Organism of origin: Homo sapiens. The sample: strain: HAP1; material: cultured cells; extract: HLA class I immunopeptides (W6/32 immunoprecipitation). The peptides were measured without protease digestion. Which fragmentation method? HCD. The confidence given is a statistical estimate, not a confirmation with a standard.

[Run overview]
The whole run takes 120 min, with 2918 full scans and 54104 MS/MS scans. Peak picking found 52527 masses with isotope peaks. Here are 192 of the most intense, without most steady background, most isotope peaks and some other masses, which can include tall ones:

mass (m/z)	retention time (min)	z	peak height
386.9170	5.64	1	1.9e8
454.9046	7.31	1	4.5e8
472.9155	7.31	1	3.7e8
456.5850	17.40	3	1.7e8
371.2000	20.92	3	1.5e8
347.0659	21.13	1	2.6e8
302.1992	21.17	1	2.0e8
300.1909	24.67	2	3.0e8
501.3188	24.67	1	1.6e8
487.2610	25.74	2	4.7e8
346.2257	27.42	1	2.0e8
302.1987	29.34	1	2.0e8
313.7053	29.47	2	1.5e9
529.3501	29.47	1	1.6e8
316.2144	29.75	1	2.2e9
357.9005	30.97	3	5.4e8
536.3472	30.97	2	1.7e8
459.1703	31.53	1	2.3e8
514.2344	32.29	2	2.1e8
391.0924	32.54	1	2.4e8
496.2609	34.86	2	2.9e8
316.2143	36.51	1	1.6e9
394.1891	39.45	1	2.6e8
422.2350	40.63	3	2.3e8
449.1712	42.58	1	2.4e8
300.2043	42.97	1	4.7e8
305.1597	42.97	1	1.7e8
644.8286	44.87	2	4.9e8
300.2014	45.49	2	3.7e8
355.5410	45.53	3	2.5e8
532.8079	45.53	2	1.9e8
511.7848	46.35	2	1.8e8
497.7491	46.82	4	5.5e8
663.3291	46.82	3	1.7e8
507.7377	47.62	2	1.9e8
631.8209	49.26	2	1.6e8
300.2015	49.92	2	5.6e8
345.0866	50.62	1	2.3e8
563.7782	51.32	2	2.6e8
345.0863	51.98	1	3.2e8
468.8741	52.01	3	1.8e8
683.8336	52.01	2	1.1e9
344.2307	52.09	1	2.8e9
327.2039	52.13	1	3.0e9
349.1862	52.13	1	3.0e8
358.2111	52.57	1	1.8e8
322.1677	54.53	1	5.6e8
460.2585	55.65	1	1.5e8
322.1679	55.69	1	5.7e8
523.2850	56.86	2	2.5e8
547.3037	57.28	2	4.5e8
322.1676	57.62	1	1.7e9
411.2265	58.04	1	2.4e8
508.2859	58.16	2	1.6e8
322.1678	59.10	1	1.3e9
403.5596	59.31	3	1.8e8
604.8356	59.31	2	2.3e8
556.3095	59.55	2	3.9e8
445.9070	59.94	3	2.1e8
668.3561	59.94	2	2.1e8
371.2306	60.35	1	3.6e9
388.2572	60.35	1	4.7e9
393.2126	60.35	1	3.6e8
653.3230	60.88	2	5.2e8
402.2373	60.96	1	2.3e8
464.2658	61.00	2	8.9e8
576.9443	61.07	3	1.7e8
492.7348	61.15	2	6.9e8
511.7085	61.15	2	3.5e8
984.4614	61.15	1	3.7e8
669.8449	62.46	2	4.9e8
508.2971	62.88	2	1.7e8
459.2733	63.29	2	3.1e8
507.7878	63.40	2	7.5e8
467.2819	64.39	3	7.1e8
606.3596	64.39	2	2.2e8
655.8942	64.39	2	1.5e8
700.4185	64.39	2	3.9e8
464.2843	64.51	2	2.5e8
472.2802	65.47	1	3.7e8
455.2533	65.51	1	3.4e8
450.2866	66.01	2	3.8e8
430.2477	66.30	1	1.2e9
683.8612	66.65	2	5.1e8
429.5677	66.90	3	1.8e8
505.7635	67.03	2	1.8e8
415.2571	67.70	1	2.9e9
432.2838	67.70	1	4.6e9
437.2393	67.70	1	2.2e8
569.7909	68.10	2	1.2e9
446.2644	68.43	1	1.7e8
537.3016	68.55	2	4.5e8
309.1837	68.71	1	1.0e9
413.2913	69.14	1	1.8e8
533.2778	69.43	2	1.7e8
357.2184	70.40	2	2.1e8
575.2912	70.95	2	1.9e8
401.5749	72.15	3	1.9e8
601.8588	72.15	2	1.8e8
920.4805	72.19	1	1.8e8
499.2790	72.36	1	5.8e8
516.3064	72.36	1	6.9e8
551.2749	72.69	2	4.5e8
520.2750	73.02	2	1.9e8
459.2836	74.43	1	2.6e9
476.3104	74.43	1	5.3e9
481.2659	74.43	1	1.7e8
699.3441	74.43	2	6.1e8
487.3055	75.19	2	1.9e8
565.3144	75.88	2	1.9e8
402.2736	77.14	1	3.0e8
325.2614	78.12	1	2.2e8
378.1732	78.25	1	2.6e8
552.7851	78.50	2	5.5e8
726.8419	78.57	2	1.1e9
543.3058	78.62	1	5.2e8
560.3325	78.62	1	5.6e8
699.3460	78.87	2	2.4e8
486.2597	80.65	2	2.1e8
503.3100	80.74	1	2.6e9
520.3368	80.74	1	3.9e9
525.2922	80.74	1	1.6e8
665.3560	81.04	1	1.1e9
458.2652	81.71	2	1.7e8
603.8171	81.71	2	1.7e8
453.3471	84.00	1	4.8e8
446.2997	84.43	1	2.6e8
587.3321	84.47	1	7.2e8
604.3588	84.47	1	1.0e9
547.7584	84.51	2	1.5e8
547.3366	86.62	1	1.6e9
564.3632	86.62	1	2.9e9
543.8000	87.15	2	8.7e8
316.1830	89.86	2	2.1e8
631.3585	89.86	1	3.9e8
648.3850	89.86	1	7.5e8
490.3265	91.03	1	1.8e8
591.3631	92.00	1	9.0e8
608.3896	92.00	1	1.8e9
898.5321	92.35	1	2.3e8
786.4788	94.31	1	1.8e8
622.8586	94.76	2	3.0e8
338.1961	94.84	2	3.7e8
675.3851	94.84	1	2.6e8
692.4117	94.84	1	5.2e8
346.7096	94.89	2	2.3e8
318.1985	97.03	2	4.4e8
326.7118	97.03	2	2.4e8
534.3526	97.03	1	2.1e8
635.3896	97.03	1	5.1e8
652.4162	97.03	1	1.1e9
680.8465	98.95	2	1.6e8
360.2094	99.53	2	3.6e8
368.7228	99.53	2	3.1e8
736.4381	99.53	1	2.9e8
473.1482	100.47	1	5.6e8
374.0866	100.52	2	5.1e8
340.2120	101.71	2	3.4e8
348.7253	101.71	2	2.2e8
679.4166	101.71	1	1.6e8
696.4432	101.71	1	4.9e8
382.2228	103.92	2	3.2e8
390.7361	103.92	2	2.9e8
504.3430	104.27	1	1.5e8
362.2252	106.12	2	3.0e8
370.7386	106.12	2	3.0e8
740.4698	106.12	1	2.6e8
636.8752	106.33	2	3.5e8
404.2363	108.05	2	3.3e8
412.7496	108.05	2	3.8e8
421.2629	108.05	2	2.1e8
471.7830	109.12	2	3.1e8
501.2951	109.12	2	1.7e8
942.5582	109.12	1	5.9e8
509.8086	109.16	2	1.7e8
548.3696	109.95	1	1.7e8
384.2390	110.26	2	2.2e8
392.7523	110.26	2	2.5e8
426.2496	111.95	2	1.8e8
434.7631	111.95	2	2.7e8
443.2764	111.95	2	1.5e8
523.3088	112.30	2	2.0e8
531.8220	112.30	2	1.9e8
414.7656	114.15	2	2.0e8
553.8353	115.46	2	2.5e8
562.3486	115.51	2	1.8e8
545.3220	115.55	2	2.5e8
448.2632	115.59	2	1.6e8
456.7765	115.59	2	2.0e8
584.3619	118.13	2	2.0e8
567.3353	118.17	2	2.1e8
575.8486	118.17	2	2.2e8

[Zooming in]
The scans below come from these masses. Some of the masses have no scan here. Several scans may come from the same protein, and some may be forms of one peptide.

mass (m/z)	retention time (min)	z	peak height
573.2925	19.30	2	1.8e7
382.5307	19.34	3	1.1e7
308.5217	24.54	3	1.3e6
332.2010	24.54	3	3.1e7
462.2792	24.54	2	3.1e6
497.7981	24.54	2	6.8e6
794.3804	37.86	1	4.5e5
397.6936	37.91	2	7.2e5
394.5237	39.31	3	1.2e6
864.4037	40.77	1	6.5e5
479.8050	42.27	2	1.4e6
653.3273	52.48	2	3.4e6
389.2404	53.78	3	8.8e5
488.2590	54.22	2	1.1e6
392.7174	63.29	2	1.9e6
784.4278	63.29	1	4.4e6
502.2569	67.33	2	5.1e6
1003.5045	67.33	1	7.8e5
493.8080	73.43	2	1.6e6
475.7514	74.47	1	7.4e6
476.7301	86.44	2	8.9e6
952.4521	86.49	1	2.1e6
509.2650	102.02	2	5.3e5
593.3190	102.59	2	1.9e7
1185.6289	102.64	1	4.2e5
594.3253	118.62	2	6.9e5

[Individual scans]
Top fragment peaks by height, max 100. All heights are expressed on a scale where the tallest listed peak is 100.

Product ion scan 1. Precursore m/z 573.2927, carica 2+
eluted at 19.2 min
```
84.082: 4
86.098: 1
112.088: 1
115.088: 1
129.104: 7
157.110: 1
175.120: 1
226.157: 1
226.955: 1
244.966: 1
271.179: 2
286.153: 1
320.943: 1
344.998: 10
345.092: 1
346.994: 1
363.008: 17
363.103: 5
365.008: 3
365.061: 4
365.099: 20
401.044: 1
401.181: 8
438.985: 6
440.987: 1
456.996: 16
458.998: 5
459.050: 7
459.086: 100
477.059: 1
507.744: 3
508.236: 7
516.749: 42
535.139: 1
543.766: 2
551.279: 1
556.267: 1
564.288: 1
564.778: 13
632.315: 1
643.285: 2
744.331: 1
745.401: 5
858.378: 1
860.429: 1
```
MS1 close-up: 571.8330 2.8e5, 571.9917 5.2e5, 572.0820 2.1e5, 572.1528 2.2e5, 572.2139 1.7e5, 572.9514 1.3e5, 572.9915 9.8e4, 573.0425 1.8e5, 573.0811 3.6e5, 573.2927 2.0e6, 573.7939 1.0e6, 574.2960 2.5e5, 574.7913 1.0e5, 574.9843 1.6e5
Peptide candidates:
- REDNQTNRL 90%
Identified fragments:
745.40 → y(6)
860.43 → y(7)
286.15 → b(2)
401.18 → b(3)
643.29 → b(5)
744.33 → b(6)
858.38 → b(7)
507.74 → b(8) 2+
271.18 → y(2)-NH3
564.29 → precursor-H2O 2+
564.78 → precursor-NH3 2+
86.10 → L/I immonium
112.09 → R-NH3 immonium

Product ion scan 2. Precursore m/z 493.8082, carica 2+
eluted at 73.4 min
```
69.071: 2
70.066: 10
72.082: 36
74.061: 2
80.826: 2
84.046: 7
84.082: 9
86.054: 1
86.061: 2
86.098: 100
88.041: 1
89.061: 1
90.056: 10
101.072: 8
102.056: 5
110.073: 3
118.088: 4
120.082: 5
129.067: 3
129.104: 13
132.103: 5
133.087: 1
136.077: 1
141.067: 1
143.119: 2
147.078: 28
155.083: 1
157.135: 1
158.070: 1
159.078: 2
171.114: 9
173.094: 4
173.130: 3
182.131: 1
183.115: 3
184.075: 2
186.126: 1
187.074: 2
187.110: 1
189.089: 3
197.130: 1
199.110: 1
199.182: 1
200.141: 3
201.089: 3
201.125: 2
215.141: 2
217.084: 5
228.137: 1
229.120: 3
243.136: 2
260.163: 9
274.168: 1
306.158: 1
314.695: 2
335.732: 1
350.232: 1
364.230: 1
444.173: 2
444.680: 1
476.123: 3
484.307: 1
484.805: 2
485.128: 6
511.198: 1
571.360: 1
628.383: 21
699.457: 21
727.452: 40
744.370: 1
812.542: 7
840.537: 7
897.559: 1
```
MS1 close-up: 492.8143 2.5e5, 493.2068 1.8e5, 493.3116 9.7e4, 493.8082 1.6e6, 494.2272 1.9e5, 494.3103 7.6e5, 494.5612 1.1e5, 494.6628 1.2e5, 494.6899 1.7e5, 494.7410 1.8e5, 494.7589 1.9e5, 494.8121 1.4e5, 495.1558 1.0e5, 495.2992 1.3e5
Peptide candidates:
- RLTSLGVIGA 99%
Identified fragments:
90.06 → y(1)
147.08 → y(2)
260.16 → y(3)
571.36 → b(5)
628.38 → b(6)
314.70 → b(6) 2+
727.45 → b(7)
364.23 → b(7) 2+
840.54 → b(8)
897.56 → b(9)
129.07 → y(2)-H2O
699.46 → a(7)
812.54 → a(8)
484.81 → precursor-H2O 2+
143.12 → internal LG-CO
171.11 → internal LG
173.13 → internal SL-CO
183.12 → internal SL-H2O
189.09 → internal TS
197.13 → internal LT-H2O
201.13 → internal SL
215.14 → internal LT
72.08 → V immonium
74.06 → T immonium
86.10 → L/I immonium

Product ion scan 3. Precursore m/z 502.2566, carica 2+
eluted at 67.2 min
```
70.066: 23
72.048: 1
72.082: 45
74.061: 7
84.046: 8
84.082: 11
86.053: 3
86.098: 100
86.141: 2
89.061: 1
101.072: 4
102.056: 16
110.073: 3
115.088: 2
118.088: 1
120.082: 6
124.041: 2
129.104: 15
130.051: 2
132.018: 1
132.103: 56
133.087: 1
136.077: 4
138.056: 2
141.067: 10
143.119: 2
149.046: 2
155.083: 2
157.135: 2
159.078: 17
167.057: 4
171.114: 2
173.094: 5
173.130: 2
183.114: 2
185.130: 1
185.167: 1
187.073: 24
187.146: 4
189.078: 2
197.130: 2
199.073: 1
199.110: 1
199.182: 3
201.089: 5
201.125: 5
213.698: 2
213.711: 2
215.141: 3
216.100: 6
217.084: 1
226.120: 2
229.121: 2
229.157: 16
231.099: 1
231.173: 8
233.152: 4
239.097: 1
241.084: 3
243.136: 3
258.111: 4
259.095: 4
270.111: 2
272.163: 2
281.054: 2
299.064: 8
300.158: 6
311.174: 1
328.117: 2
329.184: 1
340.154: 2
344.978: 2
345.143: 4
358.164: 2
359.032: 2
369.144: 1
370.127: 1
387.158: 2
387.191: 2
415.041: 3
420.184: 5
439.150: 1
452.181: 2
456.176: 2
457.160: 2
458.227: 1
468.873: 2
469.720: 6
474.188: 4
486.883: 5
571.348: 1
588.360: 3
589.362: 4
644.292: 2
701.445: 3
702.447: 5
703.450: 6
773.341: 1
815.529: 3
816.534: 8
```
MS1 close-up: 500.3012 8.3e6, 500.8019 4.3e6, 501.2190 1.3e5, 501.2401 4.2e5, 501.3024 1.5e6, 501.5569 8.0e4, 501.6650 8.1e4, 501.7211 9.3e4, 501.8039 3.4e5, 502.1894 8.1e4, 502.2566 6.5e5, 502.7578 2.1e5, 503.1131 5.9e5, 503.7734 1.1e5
Peptide candidates:
- GEISQEEVL 99%
Identified fragments:
132.10 → y(1)
231.17 → y(2)
187.07 → b(2)
300.16 → b(3)
387.19 → b(4)
644.29 → b(6)
773.34 → b(7)
159.08 → a(2)
272.16 → a(3)
173.13 → internal IS-CO
183.11 → internal IS-H2O
201.13 → internal IS
215.14 → internal EI-CO
216.10 → internal SQ
229.12 → internal EV
231.10 → internal EE-CO
241.08 → internal EE-H2O
243.14 → internal EI
258.11 → internal QE
259.10 → internal EE
311.17 → internal ISQ-H2O
329.18 → internal ISQ
340.15 → internal EEV-H2O
345.14 → internal SQE
358.16 → internal EEV
369.14 → internal QEE-H2O
387.16 → internal QEE
458.23 → internal EISQ
474.19 → internal SQEE
72.08 → V immonium
84.05 → E-H2O immonium
86.10 → L/I immonium
101.07 → Q immonium
102.06 → E immonium

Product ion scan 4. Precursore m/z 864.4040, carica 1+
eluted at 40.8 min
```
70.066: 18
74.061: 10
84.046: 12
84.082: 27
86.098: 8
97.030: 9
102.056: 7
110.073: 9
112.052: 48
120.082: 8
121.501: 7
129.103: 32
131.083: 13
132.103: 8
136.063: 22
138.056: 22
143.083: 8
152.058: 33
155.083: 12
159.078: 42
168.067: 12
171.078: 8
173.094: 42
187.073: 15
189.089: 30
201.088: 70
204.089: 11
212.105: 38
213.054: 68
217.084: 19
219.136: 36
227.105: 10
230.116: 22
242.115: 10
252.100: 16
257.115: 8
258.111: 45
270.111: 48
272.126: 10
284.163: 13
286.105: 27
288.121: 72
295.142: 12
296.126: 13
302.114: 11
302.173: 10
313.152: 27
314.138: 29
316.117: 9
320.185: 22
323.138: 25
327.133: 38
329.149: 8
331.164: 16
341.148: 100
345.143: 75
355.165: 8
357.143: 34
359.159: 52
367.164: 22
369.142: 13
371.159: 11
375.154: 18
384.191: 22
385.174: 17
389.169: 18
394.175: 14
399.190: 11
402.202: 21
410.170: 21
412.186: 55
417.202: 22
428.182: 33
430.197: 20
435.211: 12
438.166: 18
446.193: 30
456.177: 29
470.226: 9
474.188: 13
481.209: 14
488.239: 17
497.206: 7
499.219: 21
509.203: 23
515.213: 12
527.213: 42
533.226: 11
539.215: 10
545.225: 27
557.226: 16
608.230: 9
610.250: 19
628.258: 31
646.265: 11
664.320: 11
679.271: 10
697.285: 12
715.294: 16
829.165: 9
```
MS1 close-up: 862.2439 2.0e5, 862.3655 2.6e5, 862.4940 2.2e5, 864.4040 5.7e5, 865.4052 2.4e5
Peptide candidates:
- AEGTADTSL 99%
Identified fragments:
132.10 → y(1)
219.14 → y(2)
320.19 → y(3)
435.21 → y(4)
664.32 → y(7)
201.09 → b(2)
258.11 → b(3)
359.16 → b(4)
430.20 → b(5)
545.23 → b(6)
302.17 → y(3)-H2O
417.20 → y(4)-H2O
488.24 → y(5)-H2O
341.15 → b(4)-H2O
412.19 → b(5)-H2O
527.21 → b(6)-H2O
628.26 → b(7)-H2O
715.29 → b(8)-H2O
173.09 → a(2)
230.12 → a(3)
331.16 → a(4)
402.20 → a(5)
270.11 → internal EGT-H2O
288.12 → internal EGT
345.14 → internal GTAD
375.15 → internal ADTS
389.17 → internal TADT
74.06 → T immonium
84.05 → E-H2O immonium
86.10 → L/I immonium
102.06 → E immonium

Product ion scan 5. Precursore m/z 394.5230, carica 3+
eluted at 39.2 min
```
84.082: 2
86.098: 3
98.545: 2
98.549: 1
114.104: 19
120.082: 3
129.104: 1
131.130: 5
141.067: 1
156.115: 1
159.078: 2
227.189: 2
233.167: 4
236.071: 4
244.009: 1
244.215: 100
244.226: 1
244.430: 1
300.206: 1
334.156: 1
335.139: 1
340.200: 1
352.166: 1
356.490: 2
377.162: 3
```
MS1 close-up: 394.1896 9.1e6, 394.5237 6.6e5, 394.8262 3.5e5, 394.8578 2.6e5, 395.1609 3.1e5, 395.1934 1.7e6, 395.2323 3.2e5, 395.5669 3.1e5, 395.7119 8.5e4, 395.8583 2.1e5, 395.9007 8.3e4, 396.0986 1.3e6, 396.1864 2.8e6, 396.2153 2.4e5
Peptide candidates:
- GEFDKDRDSI 60%
- GTMSVESEQLT 5%
Identified fragments, taking the likeliest candidate:
334.16 → y(3)
159.08 → a(2)
84.08 → K-NH3 immonium
86.10 → L/I immonium
120.08 → F immonium

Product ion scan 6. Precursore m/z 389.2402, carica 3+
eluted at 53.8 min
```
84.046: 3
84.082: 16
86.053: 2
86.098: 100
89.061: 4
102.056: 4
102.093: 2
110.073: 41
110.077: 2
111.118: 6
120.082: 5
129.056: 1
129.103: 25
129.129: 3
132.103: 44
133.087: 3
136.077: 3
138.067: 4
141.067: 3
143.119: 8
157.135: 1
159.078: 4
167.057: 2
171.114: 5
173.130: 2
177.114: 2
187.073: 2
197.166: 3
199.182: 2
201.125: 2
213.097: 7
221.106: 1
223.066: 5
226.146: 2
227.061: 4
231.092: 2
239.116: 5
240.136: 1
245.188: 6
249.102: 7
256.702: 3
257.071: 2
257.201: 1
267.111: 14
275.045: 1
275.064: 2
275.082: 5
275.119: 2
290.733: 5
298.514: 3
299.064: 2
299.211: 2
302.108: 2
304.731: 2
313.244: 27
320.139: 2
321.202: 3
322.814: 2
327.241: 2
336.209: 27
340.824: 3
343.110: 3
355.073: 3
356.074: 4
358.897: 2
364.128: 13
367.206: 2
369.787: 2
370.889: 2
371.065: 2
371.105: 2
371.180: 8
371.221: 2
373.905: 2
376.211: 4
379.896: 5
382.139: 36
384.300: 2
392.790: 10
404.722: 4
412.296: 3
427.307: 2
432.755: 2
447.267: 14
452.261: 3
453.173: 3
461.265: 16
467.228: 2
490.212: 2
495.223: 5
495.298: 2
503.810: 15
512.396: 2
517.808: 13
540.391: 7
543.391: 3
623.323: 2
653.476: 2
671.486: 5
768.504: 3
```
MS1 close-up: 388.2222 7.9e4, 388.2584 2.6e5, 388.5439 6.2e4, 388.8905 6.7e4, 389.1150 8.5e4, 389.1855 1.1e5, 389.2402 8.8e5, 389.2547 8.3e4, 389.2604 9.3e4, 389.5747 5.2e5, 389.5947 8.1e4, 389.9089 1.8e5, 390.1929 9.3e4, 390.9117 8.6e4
Peptide candidates:
- HEDIKKGILL 99%
Identified fragments:
132.10 → y(1)
245.19 → y(2)
543.39 → y(5)
671.49 → y(6)
392.79 → y(7) 2+
267.11 → b(2)
382.14 → b(3)
495.22 → b(4)
623.32 → b(5)
376.21 → b(6) 2+
404.72 → b(7) 2+
461.27 → b(8) 2+
517.81 → b(9) 2+
249.10 → b(2)-H2O
364.13 → b(3)-H2O
367.21 → b(6)-H2O 2+
452.26 → b(8)-H2O 2+
239.12 → a(2)
467.23 → a(4)
143.12 → internal GI-CO
171.11 → internal GI
257.20 → internal KK
299.21 → internal KGI
412.30 → internal KGIL
427.31 → internal IKKG
84.05 → E-H2O immonium
84.08 → K-NH3 immonium
86.10 → L/I immonium
102.06 → E immonium
110.07 → H immonium

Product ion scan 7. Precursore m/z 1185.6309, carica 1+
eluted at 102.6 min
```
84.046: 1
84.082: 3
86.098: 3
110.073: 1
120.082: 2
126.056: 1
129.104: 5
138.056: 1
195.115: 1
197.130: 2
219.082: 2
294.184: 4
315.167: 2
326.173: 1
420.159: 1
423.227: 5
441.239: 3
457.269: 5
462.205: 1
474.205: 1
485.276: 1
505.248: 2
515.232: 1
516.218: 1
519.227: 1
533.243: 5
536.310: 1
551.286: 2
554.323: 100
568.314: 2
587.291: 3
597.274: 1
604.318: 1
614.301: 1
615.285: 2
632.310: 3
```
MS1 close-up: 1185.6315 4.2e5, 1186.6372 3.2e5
Peptide candidates:
- AM[Oxidation]SNLVPPVEL 99%
Identified fragments:
457.27 → y(4)
554.32 → y(5)
219.08 → b(2)
420.16 → b(4)
533.24 → b(5)
632.31 → b(6)
536.31 → y(5)-H2O
515.23 → b(5)-H2O
516.22 → b(5)-NH3
568.31 → b(6)-CH4SO
614.30 → b(6)-H2O
615.29 → b(6)-NH3
505.25 → a(5)
604.32 → a(6)
195.12 → internal PP
197.13 → internal VP
294.18 → internal VPP
315.17 → internal SNL
326.17 → internal PVE
423.23 → internal PPVE
462.21 → internal M[Oxidation]SNL
84.05 → E-H2O immonium
86.10 → L/I immonium

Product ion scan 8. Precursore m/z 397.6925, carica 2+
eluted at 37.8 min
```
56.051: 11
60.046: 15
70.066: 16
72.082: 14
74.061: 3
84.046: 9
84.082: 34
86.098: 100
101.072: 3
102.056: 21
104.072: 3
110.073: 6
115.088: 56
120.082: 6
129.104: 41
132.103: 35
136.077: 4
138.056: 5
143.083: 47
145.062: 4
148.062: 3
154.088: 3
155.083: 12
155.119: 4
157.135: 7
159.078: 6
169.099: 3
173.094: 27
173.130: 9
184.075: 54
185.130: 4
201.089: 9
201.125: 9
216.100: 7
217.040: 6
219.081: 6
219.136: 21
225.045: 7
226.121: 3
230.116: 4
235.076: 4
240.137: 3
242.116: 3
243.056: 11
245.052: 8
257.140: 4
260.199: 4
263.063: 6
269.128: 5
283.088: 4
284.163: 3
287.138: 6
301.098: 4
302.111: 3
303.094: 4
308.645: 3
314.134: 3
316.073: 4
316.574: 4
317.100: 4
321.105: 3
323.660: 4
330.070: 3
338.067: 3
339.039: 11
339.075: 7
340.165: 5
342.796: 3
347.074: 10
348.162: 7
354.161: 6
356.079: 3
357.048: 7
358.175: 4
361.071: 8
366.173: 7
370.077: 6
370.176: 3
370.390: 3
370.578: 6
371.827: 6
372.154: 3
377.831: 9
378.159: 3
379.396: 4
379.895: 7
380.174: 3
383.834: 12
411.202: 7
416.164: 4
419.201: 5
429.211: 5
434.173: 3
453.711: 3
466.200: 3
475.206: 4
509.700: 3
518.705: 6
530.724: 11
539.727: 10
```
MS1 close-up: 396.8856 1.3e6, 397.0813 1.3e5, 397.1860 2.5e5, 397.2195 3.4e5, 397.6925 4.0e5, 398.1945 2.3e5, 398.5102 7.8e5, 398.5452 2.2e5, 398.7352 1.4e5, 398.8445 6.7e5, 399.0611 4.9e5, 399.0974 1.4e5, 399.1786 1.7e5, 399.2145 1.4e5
Peptide candidates:
- AASGAAM[Oxidation]SL 99%
Identified fragments:
132.10 → y(1)
219.14 → y(2)
366.17 → y(3)
143.08 → b(2)
230.12 → b(3)
287.14 → b(4)
358.18 → b(5)
429.21 → b(6)
201.13 → y(2)-H2O
348.16 → y(3)-H2O
419.20 → y(4)-H2O
269.13 → b(4)-H2O
340.17 → b(5)-H2O
411.20 → b(6)-H2O
115.09 → a(2)
216.10 → internal ASG
60.05 → S immonium
86.10 → L/I immonium

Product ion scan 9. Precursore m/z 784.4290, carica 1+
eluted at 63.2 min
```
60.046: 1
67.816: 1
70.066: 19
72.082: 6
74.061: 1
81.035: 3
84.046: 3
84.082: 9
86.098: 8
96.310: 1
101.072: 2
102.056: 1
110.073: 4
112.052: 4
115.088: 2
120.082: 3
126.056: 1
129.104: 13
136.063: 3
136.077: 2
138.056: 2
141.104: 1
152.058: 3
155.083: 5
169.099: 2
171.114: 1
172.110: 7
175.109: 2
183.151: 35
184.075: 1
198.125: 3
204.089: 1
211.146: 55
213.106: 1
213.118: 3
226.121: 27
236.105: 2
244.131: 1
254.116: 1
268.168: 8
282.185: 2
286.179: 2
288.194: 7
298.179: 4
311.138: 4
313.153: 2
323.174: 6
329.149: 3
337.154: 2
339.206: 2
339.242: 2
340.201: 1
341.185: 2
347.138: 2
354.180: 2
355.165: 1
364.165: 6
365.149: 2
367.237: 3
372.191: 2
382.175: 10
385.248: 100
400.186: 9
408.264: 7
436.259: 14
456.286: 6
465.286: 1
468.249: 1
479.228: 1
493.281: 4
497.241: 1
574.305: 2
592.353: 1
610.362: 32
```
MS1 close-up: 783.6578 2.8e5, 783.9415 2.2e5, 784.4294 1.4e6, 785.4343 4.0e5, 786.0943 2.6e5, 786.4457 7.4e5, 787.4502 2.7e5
Peptide candidates:
- SSPGAPIGV 99%
Identified fragments:
175.11 → y(2)
288.19 → y(3)
385.25 → y(4)
456.29 → y(5)
610.36 → y(7)
329.15 → b(4)
400.19 → b(5)
497.24 → b(6)
367.24 → y(4)-H2O
311.14 → b(4)-H2O
382.18 → b(5)-H2O
479.23 → b(6)-H2O
60.05 → a(1)
244.13 → a(3)
372.19 → a(5)
141.10 → internal AP-CO
155.08 → internal PG
169.10 → internal AP
171.11 → internal IG
183.15 → internal PI-CO
211.15 → internal PI
226.12 → internal PGA
268.17 → internal PIG
282.19 → internal API
313.15 → internal SPGA
323.17 → internal PGAP
339.21 → internal GAPI
436.26 → internal PGAPI
493.28 → internal PGAPIG
70.07 → P immonium
72.08 → V immonium
86.10 → L/I immonium

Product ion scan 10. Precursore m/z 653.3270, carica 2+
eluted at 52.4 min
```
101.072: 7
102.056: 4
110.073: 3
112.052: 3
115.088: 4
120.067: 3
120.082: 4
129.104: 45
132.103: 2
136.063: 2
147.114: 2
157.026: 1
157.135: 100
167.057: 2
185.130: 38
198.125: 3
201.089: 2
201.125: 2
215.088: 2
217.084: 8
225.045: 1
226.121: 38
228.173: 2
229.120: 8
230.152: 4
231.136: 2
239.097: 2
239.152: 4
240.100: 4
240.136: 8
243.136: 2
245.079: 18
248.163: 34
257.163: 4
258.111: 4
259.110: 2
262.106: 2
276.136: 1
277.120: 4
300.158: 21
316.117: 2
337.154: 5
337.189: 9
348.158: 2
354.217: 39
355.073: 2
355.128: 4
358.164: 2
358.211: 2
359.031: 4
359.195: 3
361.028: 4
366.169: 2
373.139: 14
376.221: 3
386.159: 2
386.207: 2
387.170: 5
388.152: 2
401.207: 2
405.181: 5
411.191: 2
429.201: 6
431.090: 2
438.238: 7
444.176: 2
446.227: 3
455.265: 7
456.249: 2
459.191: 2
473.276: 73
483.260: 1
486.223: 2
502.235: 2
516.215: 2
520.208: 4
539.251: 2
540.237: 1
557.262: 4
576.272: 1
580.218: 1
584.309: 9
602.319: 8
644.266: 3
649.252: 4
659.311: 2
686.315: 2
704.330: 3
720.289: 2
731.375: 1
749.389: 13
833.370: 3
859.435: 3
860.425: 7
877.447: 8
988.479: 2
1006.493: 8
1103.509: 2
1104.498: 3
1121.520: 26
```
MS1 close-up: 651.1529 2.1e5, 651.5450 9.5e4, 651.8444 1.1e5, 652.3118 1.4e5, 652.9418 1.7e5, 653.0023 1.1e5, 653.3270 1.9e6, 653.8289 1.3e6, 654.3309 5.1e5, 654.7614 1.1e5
Peptide candidates:
- ALDEQFEPQKT 99%
Identified fragments:
120.07 → y(1)
248.16 → y(2)
376.22 → y(3)
473.28 → y(4)
602.32 → y(5)
749.39 → y(6)
877.45 → y(7)
1006.49 → y(8)
1121.52 → y(9)
185.13 → b(2)
300.16 → b(3)
429.20 → b(4)
557.26 → b(5)
704.33 → b(6)
833.37 → b(7)
102.06 → y(1)-H2O
230.15 → y(2)-H2O
231.14 → y(2)-NH3
358.21 → y(3)-H2O
359.20 → y(3)-NH3
455.27 → y(4)-H2O
456.25 → y(4)-NH3
584.31 → y(5)-H2O
731.38 → y(6)-H2O
859.44 → y(7)-H2O
860.43 → y(7)-NH3
988.48 → y(8)-H2O
1103.51 → y(9)-H2O
1104.50 → y(9)-NH3
411.19 → b(4)-H2O
539.25 → b(5)-H2O
540.24 → b(5)-NH3
686.32 → b(6)-H2O
157.14 → a(2)
401.21 → a(4)
198.13 → internal PQ-CO
201.13 → internal LD-CO
217.08 → internal DE-CO
226.12 → internal PQ
229.12 → internal LD
240.10 → internal EQ-H2O
245.08 → internal DE
257.16 → internal QK
258.11 → internal EQ
259.11 → internal FE-H2O
276.14 → internal QF
277.12 → internal FE
354.22 → internal PQK
355.13 → internal DEQ-H2O
358.16 → internal LDE
373.14 → internal DEQ
387.17 → internal EQF-H2O
405.18 → internal EQF
483.26 → internal EPQK
486.22 → internal LDEQ
502.24 → internal QFEP
520.21 → internal DEQF
101.07 → Q immonium
120.08 → F immonium

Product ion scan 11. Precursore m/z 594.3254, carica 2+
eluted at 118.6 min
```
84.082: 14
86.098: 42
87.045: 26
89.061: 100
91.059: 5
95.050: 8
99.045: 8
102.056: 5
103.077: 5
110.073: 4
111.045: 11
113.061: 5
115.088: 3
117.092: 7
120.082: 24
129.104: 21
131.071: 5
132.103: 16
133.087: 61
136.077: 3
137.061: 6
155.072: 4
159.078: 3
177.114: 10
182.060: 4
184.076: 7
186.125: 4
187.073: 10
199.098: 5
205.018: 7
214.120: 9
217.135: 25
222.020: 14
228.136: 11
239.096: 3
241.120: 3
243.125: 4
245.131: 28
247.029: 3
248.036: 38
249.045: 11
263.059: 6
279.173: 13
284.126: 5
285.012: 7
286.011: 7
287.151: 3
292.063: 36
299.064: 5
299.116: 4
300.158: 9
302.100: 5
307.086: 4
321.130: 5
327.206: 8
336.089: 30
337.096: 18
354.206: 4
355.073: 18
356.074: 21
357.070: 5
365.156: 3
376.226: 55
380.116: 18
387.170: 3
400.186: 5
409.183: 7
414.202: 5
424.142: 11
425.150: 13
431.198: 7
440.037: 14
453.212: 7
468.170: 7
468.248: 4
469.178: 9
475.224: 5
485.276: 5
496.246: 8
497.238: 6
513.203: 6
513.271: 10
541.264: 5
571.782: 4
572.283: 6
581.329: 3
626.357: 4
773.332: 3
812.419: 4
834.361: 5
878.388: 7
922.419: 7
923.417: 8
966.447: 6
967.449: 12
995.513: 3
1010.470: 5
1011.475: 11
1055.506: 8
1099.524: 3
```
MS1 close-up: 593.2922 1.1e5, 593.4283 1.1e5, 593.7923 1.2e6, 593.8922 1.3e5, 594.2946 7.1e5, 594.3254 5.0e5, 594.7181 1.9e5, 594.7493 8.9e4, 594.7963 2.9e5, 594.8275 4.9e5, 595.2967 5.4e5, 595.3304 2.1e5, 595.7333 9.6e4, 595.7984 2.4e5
Peptide candidates:
- GEINVIGEPFL 99%
Identified fragments:
132.10 → y(1)
279.17 → y(2)
376.23 → y(3)
187.07 → b(2)
300.16 → b(3)
414.20 → b(4)
513.27 → b(5)
626.36 → b(6)
812.42 → b(8)
496.25 → b(5)-NH3
159.08 → a(2)
485.28 → a(5)
86.10 → L/I immonium
102.06 → E immonium
120.08 → F immonium

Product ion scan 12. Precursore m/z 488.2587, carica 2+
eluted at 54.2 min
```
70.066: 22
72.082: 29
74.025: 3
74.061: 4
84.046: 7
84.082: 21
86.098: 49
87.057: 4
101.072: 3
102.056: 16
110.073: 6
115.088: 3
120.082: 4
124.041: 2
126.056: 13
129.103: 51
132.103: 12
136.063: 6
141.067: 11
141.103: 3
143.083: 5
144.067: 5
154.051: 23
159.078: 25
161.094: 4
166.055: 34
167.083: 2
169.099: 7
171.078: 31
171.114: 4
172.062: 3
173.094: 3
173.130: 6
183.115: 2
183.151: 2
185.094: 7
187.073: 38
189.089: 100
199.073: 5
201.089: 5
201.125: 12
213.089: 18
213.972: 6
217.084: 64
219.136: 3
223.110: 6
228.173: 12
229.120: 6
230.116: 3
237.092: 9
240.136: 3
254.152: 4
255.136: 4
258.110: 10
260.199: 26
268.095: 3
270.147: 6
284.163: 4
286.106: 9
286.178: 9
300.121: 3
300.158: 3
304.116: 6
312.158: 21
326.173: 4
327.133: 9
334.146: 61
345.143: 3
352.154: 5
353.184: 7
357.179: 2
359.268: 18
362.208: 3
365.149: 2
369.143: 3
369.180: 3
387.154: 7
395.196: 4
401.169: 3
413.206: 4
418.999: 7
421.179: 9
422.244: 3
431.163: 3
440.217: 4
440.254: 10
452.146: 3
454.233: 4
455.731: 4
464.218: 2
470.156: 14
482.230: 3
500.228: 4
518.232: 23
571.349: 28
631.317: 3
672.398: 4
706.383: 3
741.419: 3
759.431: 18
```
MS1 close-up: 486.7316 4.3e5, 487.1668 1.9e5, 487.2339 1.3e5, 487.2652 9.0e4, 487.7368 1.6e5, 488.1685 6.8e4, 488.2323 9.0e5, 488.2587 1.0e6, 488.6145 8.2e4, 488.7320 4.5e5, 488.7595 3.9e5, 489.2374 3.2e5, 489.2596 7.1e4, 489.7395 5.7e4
Peptide candidates:
- SESTPDVKL 99%
Identified fragments:
132.10 → y(1)
260.20 → y(2)
359.27 → y(3)
571.35 → y(5)
286.18 → y(5) 2+
672.40 → y(6)
759.43 → y(7)
217.08 → b(2)
304.12 → b(3)
741.42 → y(7)-H2O
199.07 → b(2)-H2O
286.11 → b(3)-H2O
387.15 → b(4)-H2O
189.09 → a(2)
312.16 → internal PDV
401.17 → internal STPD
413.21 → internal TPDV
440.25 → internal PDVK
70.07 → P immonium
72.08 → V immonium
74.06 → T immonium
84.05 → E-H2O immonium
84.08 → K-NH3 immonium
86.10 → L/I immonium
102.06 → E immonium

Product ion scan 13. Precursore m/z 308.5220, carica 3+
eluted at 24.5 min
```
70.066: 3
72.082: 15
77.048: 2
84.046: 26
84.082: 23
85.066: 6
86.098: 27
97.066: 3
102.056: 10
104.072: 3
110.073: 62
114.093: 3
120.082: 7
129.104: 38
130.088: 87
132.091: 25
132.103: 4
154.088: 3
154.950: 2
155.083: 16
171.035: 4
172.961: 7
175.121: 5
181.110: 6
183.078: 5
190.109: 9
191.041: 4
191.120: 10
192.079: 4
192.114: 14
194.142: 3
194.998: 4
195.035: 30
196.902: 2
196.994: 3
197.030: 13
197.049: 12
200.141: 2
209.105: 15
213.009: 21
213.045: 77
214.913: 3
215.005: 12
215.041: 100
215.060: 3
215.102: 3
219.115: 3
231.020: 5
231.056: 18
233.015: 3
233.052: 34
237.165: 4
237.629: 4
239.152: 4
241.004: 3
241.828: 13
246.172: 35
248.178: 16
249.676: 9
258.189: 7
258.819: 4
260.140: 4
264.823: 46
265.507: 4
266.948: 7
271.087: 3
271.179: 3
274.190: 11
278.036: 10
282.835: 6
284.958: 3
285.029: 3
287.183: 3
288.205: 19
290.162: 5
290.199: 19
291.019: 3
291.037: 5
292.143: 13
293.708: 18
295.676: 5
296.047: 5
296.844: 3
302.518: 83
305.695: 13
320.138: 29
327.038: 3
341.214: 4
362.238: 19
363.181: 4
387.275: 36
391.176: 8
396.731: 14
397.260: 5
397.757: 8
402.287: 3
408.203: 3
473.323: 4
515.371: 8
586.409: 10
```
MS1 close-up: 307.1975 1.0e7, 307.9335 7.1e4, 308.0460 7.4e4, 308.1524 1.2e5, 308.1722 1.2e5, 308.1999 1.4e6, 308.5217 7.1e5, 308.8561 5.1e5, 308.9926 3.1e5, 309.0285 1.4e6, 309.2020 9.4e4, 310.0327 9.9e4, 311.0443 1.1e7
Peptide candidates:
- EAHAKVRL 99%
Identified fragments:
132.10 → y(1)
288.21 → y(2)
387.28 → y(3)
194.14 → y(3) 2+
515.37 → y(4)
258.19 → y(4) 2+
586.41 → y(5)
293.71 → y(5) 2+
362.24 → y(6) 2+
241.83 → y(6) 3+
397.76 → y(7) 2+
265.51 → y(7) 3+
396.73 → b(7) 2+
114.09 → y(1)-H2O
271.18 → y(2)-NH3
249.68 → y(4)-NH3 2+
183.08 → b(2)-H2O
320.14 → b(3)-H2O
391.18 → b(4)-H2O
260.14 → b(5)-H2O 2+
102.06 → a(1)
302.52 → precursor-H2O 3+
72.08 → V immonium
84.05 → E-H2O immonium
84.08 → K-NH3 immonium
86.10 → L/I immonium
110.07 → H immonium

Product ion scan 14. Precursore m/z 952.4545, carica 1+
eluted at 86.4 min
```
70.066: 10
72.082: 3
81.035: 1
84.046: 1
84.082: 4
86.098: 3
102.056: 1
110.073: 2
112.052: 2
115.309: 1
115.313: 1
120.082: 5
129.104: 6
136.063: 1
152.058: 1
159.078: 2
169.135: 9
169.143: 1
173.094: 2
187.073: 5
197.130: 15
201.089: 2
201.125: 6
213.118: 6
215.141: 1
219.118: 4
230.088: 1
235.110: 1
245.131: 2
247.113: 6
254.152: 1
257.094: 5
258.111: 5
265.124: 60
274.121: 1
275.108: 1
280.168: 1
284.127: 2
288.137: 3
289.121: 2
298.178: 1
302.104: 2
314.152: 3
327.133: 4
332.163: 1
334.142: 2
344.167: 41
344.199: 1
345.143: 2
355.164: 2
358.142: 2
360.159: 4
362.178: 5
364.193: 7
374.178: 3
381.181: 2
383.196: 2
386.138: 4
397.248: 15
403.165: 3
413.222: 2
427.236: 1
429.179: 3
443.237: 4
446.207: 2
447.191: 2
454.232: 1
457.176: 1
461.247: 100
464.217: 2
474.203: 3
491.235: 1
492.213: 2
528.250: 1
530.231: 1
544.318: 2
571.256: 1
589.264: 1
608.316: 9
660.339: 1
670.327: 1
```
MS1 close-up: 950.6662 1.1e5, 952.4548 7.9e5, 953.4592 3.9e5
Peptide candidates:
- GEASFPVM[Oxidation]V 99%
Identified fragments:
265.12 → y(2)
364.19 → y(3)
461.25 → y(4)
608.32 → y(5)
187.07 → b(2)
258.11 → b(3)
345.14 → b(4)
492.21 → b(5)
589.26 → b(6)
201.13 → y(2)-CH4SO
247.11 → y(2)-H2O
397.25 → y(4)-CH4SO
443.24 → y(4)-H2O
544.32 → y(5)-CH4SO
327.13 → b(4)-H2O
474.20 → b(5)-H2O
571.26 → b(6)-H2O
670.33 → b(7)-H2O
159.08 → a(2)
464.22 → a(5)
169.14 → internal PV-CO
173.09 → internal EA-CO
197.13 → internal PV
201.09 → internal EA
235.11 → internal SF
245.13 → internal FP
314.15 → internal SFP-H2O
332.16 → internal SFP
344.17 → internal PVM[Oxidation]
344.20 → internal FPV
491.24 → internal FPVM[Oxidation]
70.07 → P immonium
72.08 → V immonium
84.05 → E-H2O immonium
102.06 → E immonium
120.08 → F immonium

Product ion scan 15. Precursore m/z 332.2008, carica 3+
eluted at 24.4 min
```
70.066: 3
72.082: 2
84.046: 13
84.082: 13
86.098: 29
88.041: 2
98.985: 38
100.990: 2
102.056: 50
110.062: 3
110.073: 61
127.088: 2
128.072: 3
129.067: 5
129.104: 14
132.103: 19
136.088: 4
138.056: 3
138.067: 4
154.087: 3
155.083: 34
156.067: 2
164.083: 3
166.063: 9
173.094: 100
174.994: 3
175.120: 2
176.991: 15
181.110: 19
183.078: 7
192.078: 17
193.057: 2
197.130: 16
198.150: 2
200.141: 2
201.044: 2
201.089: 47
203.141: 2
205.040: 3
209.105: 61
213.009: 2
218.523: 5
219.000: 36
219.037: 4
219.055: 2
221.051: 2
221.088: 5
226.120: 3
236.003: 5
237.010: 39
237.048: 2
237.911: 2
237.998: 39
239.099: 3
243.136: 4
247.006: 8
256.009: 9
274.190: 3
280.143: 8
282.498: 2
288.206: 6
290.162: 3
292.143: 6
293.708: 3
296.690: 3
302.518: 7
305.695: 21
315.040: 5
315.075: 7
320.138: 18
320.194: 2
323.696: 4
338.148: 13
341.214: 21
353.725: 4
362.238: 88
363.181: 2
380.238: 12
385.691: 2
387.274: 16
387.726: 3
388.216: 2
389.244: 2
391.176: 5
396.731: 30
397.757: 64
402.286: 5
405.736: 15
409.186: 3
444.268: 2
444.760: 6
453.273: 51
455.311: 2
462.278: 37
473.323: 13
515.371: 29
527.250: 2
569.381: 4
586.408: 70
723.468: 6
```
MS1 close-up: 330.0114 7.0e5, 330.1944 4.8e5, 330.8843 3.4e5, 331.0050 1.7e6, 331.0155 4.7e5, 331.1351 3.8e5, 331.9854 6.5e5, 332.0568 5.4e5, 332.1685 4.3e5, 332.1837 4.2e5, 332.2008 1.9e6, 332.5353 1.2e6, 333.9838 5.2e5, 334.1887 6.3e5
Against scan 13, this peptide measures about 71.04 Da heavier. Recurring here: that scan's y(1), y(2), y(3), y(4), y(5), y(5) 2+, y(6) 2+ and y(7) 2+.
Peptide candidates:
- AEAHAKVRL 99%
Identified fragments:
132.10 → y(1)
288.21 → y(2)
387.27 → y(3)
515.37 → y(4)
586.41 → y(5)
293.71 → y(5) 2+
723.47 → y(6)
362.24 → y(6) 2+
397.76 → y(7) 2+
462.28 → y(8) 2+
201.09 → b(2)
409.19 → b(4)
569.38 → y(5)-NH3
353.73 → y(6)-NH3 2+
389.24 → y(7)-NH3 2+
453.27 → y(8)-H2O 2+
183.08 → b(2)-H2O
391.18 → b(4)-H2O
173.09 → a(2)
181.11 → internal AH-CO
200.14 → internal AK
209.11 → internal AH
280.14 → internal AHA
320.14 → internal EAH-H2O
338.15 → internal EAH
455.31 → internal AKVR
72.08 → V immonium
84.05 → E-H2O immonium
84.08 → K-NH3 immonium
86.10 → L/I immonium
102.06 → E immonium
110.07 → H immonium

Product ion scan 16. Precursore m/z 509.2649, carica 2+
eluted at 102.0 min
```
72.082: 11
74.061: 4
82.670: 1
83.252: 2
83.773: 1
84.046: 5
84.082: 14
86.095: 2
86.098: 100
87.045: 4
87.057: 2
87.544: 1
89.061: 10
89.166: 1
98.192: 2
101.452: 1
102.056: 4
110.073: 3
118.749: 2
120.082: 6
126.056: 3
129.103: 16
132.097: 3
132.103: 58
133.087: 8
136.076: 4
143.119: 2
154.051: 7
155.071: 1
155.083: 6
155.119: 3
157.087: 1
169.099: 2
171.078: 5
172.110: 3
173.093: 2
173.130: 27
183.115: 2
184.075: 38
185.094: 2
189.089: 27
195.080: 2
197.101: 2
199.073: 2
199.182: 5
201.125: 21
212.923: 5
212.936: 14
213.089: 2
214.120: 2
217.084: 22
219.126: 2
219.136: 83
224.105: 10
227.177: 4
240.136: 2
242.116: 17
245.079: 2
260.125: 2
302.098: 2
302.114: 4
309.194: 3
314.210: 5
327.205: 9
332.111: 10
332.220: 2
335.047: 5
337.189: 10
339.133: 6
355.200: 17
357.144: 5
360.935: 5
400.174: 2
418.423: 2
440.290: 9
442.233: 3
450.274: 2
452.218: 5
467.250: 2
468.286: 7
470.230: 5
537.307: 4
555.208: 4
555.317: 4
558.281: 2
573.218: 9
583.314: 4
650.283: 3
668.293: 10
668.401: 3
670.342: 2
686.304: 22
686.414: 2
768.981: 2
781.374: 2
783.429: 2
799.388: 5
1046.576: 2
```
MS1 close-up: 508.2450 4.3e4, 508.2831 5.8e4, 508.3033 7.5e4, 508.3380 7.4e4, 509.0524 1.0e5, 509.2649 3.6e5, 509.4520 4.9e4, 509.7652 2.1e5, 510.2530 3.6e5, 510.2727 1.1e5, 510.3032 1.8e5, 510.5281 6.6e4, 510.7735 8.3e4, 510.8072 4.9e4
Peptide candidates:
- SEDPGSLLSL 99%
Identified fragments:
132.10 → y(1)
219.14 → y(2)
332.22 → y(3)
686.41 → y(7)
217.08 → b(2)
332.11 → b(3)
573.22 → b(6)
686.30 → b(7)
799.39 → b(8)
201.13 → y(2)-H2O
314.21 → y(3)-H2O
668.40 → y(7)-H2O
783.43 → y(8)-H2O
199.07 → b(2)-H2O
555.21 → b(6)-H2O
668.29 → b(7)-H2O
781.37 → b(8)-H2O
189.09 → a(2)
224.11 → internal PGS-H2O
242.12 → internal PGS
355.20 → internal PGSL
357.14 → internal DPGS
468.29 → internal PGSLL
555.32 → internal PGSLLS
84.05 → E-H2O immonium
86.10 → L/I immonium
102.06 → E immonium

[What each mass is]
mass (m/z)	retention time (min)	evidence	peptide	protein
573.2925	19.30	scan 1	REDNQTNRL	GNAS
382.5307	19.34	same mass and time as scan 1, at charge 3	REDNQTNRL	GNAS
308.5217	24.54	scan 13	EAHAKVRL	MCM4
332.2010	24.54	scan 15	AEAHAKVRL	MCM4
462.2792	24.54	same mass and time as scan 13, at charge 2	EAHAKVRL	MCM4
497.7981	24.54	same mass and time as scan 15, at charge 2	AEAHAKVRL	MCM4
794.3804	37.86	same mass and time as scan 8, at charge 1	AASGAAM[Oxidation]SL	SLC3A2
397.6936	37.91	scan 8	AASGAAM[Oxidation]SL	SLC3A2
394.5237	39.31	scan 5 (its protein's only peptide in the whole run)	GEFDKDRDSI (uncertain)	USP33, if the peptide is right (rests on one peptide)
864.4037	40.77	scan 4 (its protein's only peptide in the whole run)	AEGTADTSL	FBXO46 (rests on one peptide)
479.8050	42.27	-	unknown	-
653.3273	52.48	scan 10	ALDEQFEPQKT	HPGD
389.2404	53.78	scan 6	HEDIKKGILL	MCM4
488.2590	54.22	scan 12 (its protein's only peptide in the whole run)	SESTPDVKL	USP53 (rests on one peptide)
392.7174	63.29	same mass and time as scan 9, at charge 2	SSPGAPIGV	TCAF1
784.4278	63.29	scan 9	SSPGAPIGV	TCAF1
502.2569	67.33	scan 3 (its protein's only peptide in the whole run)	GEISQEEVL	CCNF (rests on one peptide)
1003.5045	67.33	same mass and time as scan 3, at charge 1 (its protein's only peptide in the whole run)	GEISQEEVL	CCNF (rests on one peptide)
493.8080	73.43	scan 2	RLTSLGVIGA	CNOT9
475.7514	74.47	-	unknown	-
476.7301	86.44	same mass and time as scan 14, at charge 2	GEASFPVM[Oxidation]V	TCAF1
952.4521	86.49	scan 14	GEASFPVM[Oxidation]V	TCAF1
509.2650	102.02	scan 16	SEDPGSLLSL	SLC3A2
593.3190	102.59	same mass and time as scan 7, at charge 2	AM[Oxidation]SNLVPPVEL	GNAS
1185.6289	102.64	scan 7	AM[Oxidation]SNLVPPVEL	GNAS
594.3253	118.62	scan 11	GEINVIGEPFL	MCM4

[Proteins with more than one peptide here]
- Scans 1 and 7: 2 peptides of Guanine nucleotide-binding protein G(s) subunit alpha isoforms short (GNAS, P63092). These scans cover residues 109-119 and 258-266 of its 394 residues.
- Scans 6, 11, 13 and 15: 4 peptides of DNA replication licensing factor MCM4 (MCM4, P33991). These scans cover residues 198-208, 473-482 and 741-749 of its 863 residues.
- Scans 8 and 16: 2 peptides of Amino acid transporter heavy chain SLC3A2 (SLC3A2, P08195). These scans cover residues 127-135 and 513-522 of its 630 residues.
- Scans 9 and 14: 2 peptides of TRPM8 channel-associated factor 1 (TCAF1, Q9Y4C2). These scans cover residues 33-41 and 86-94 of its 921 residues.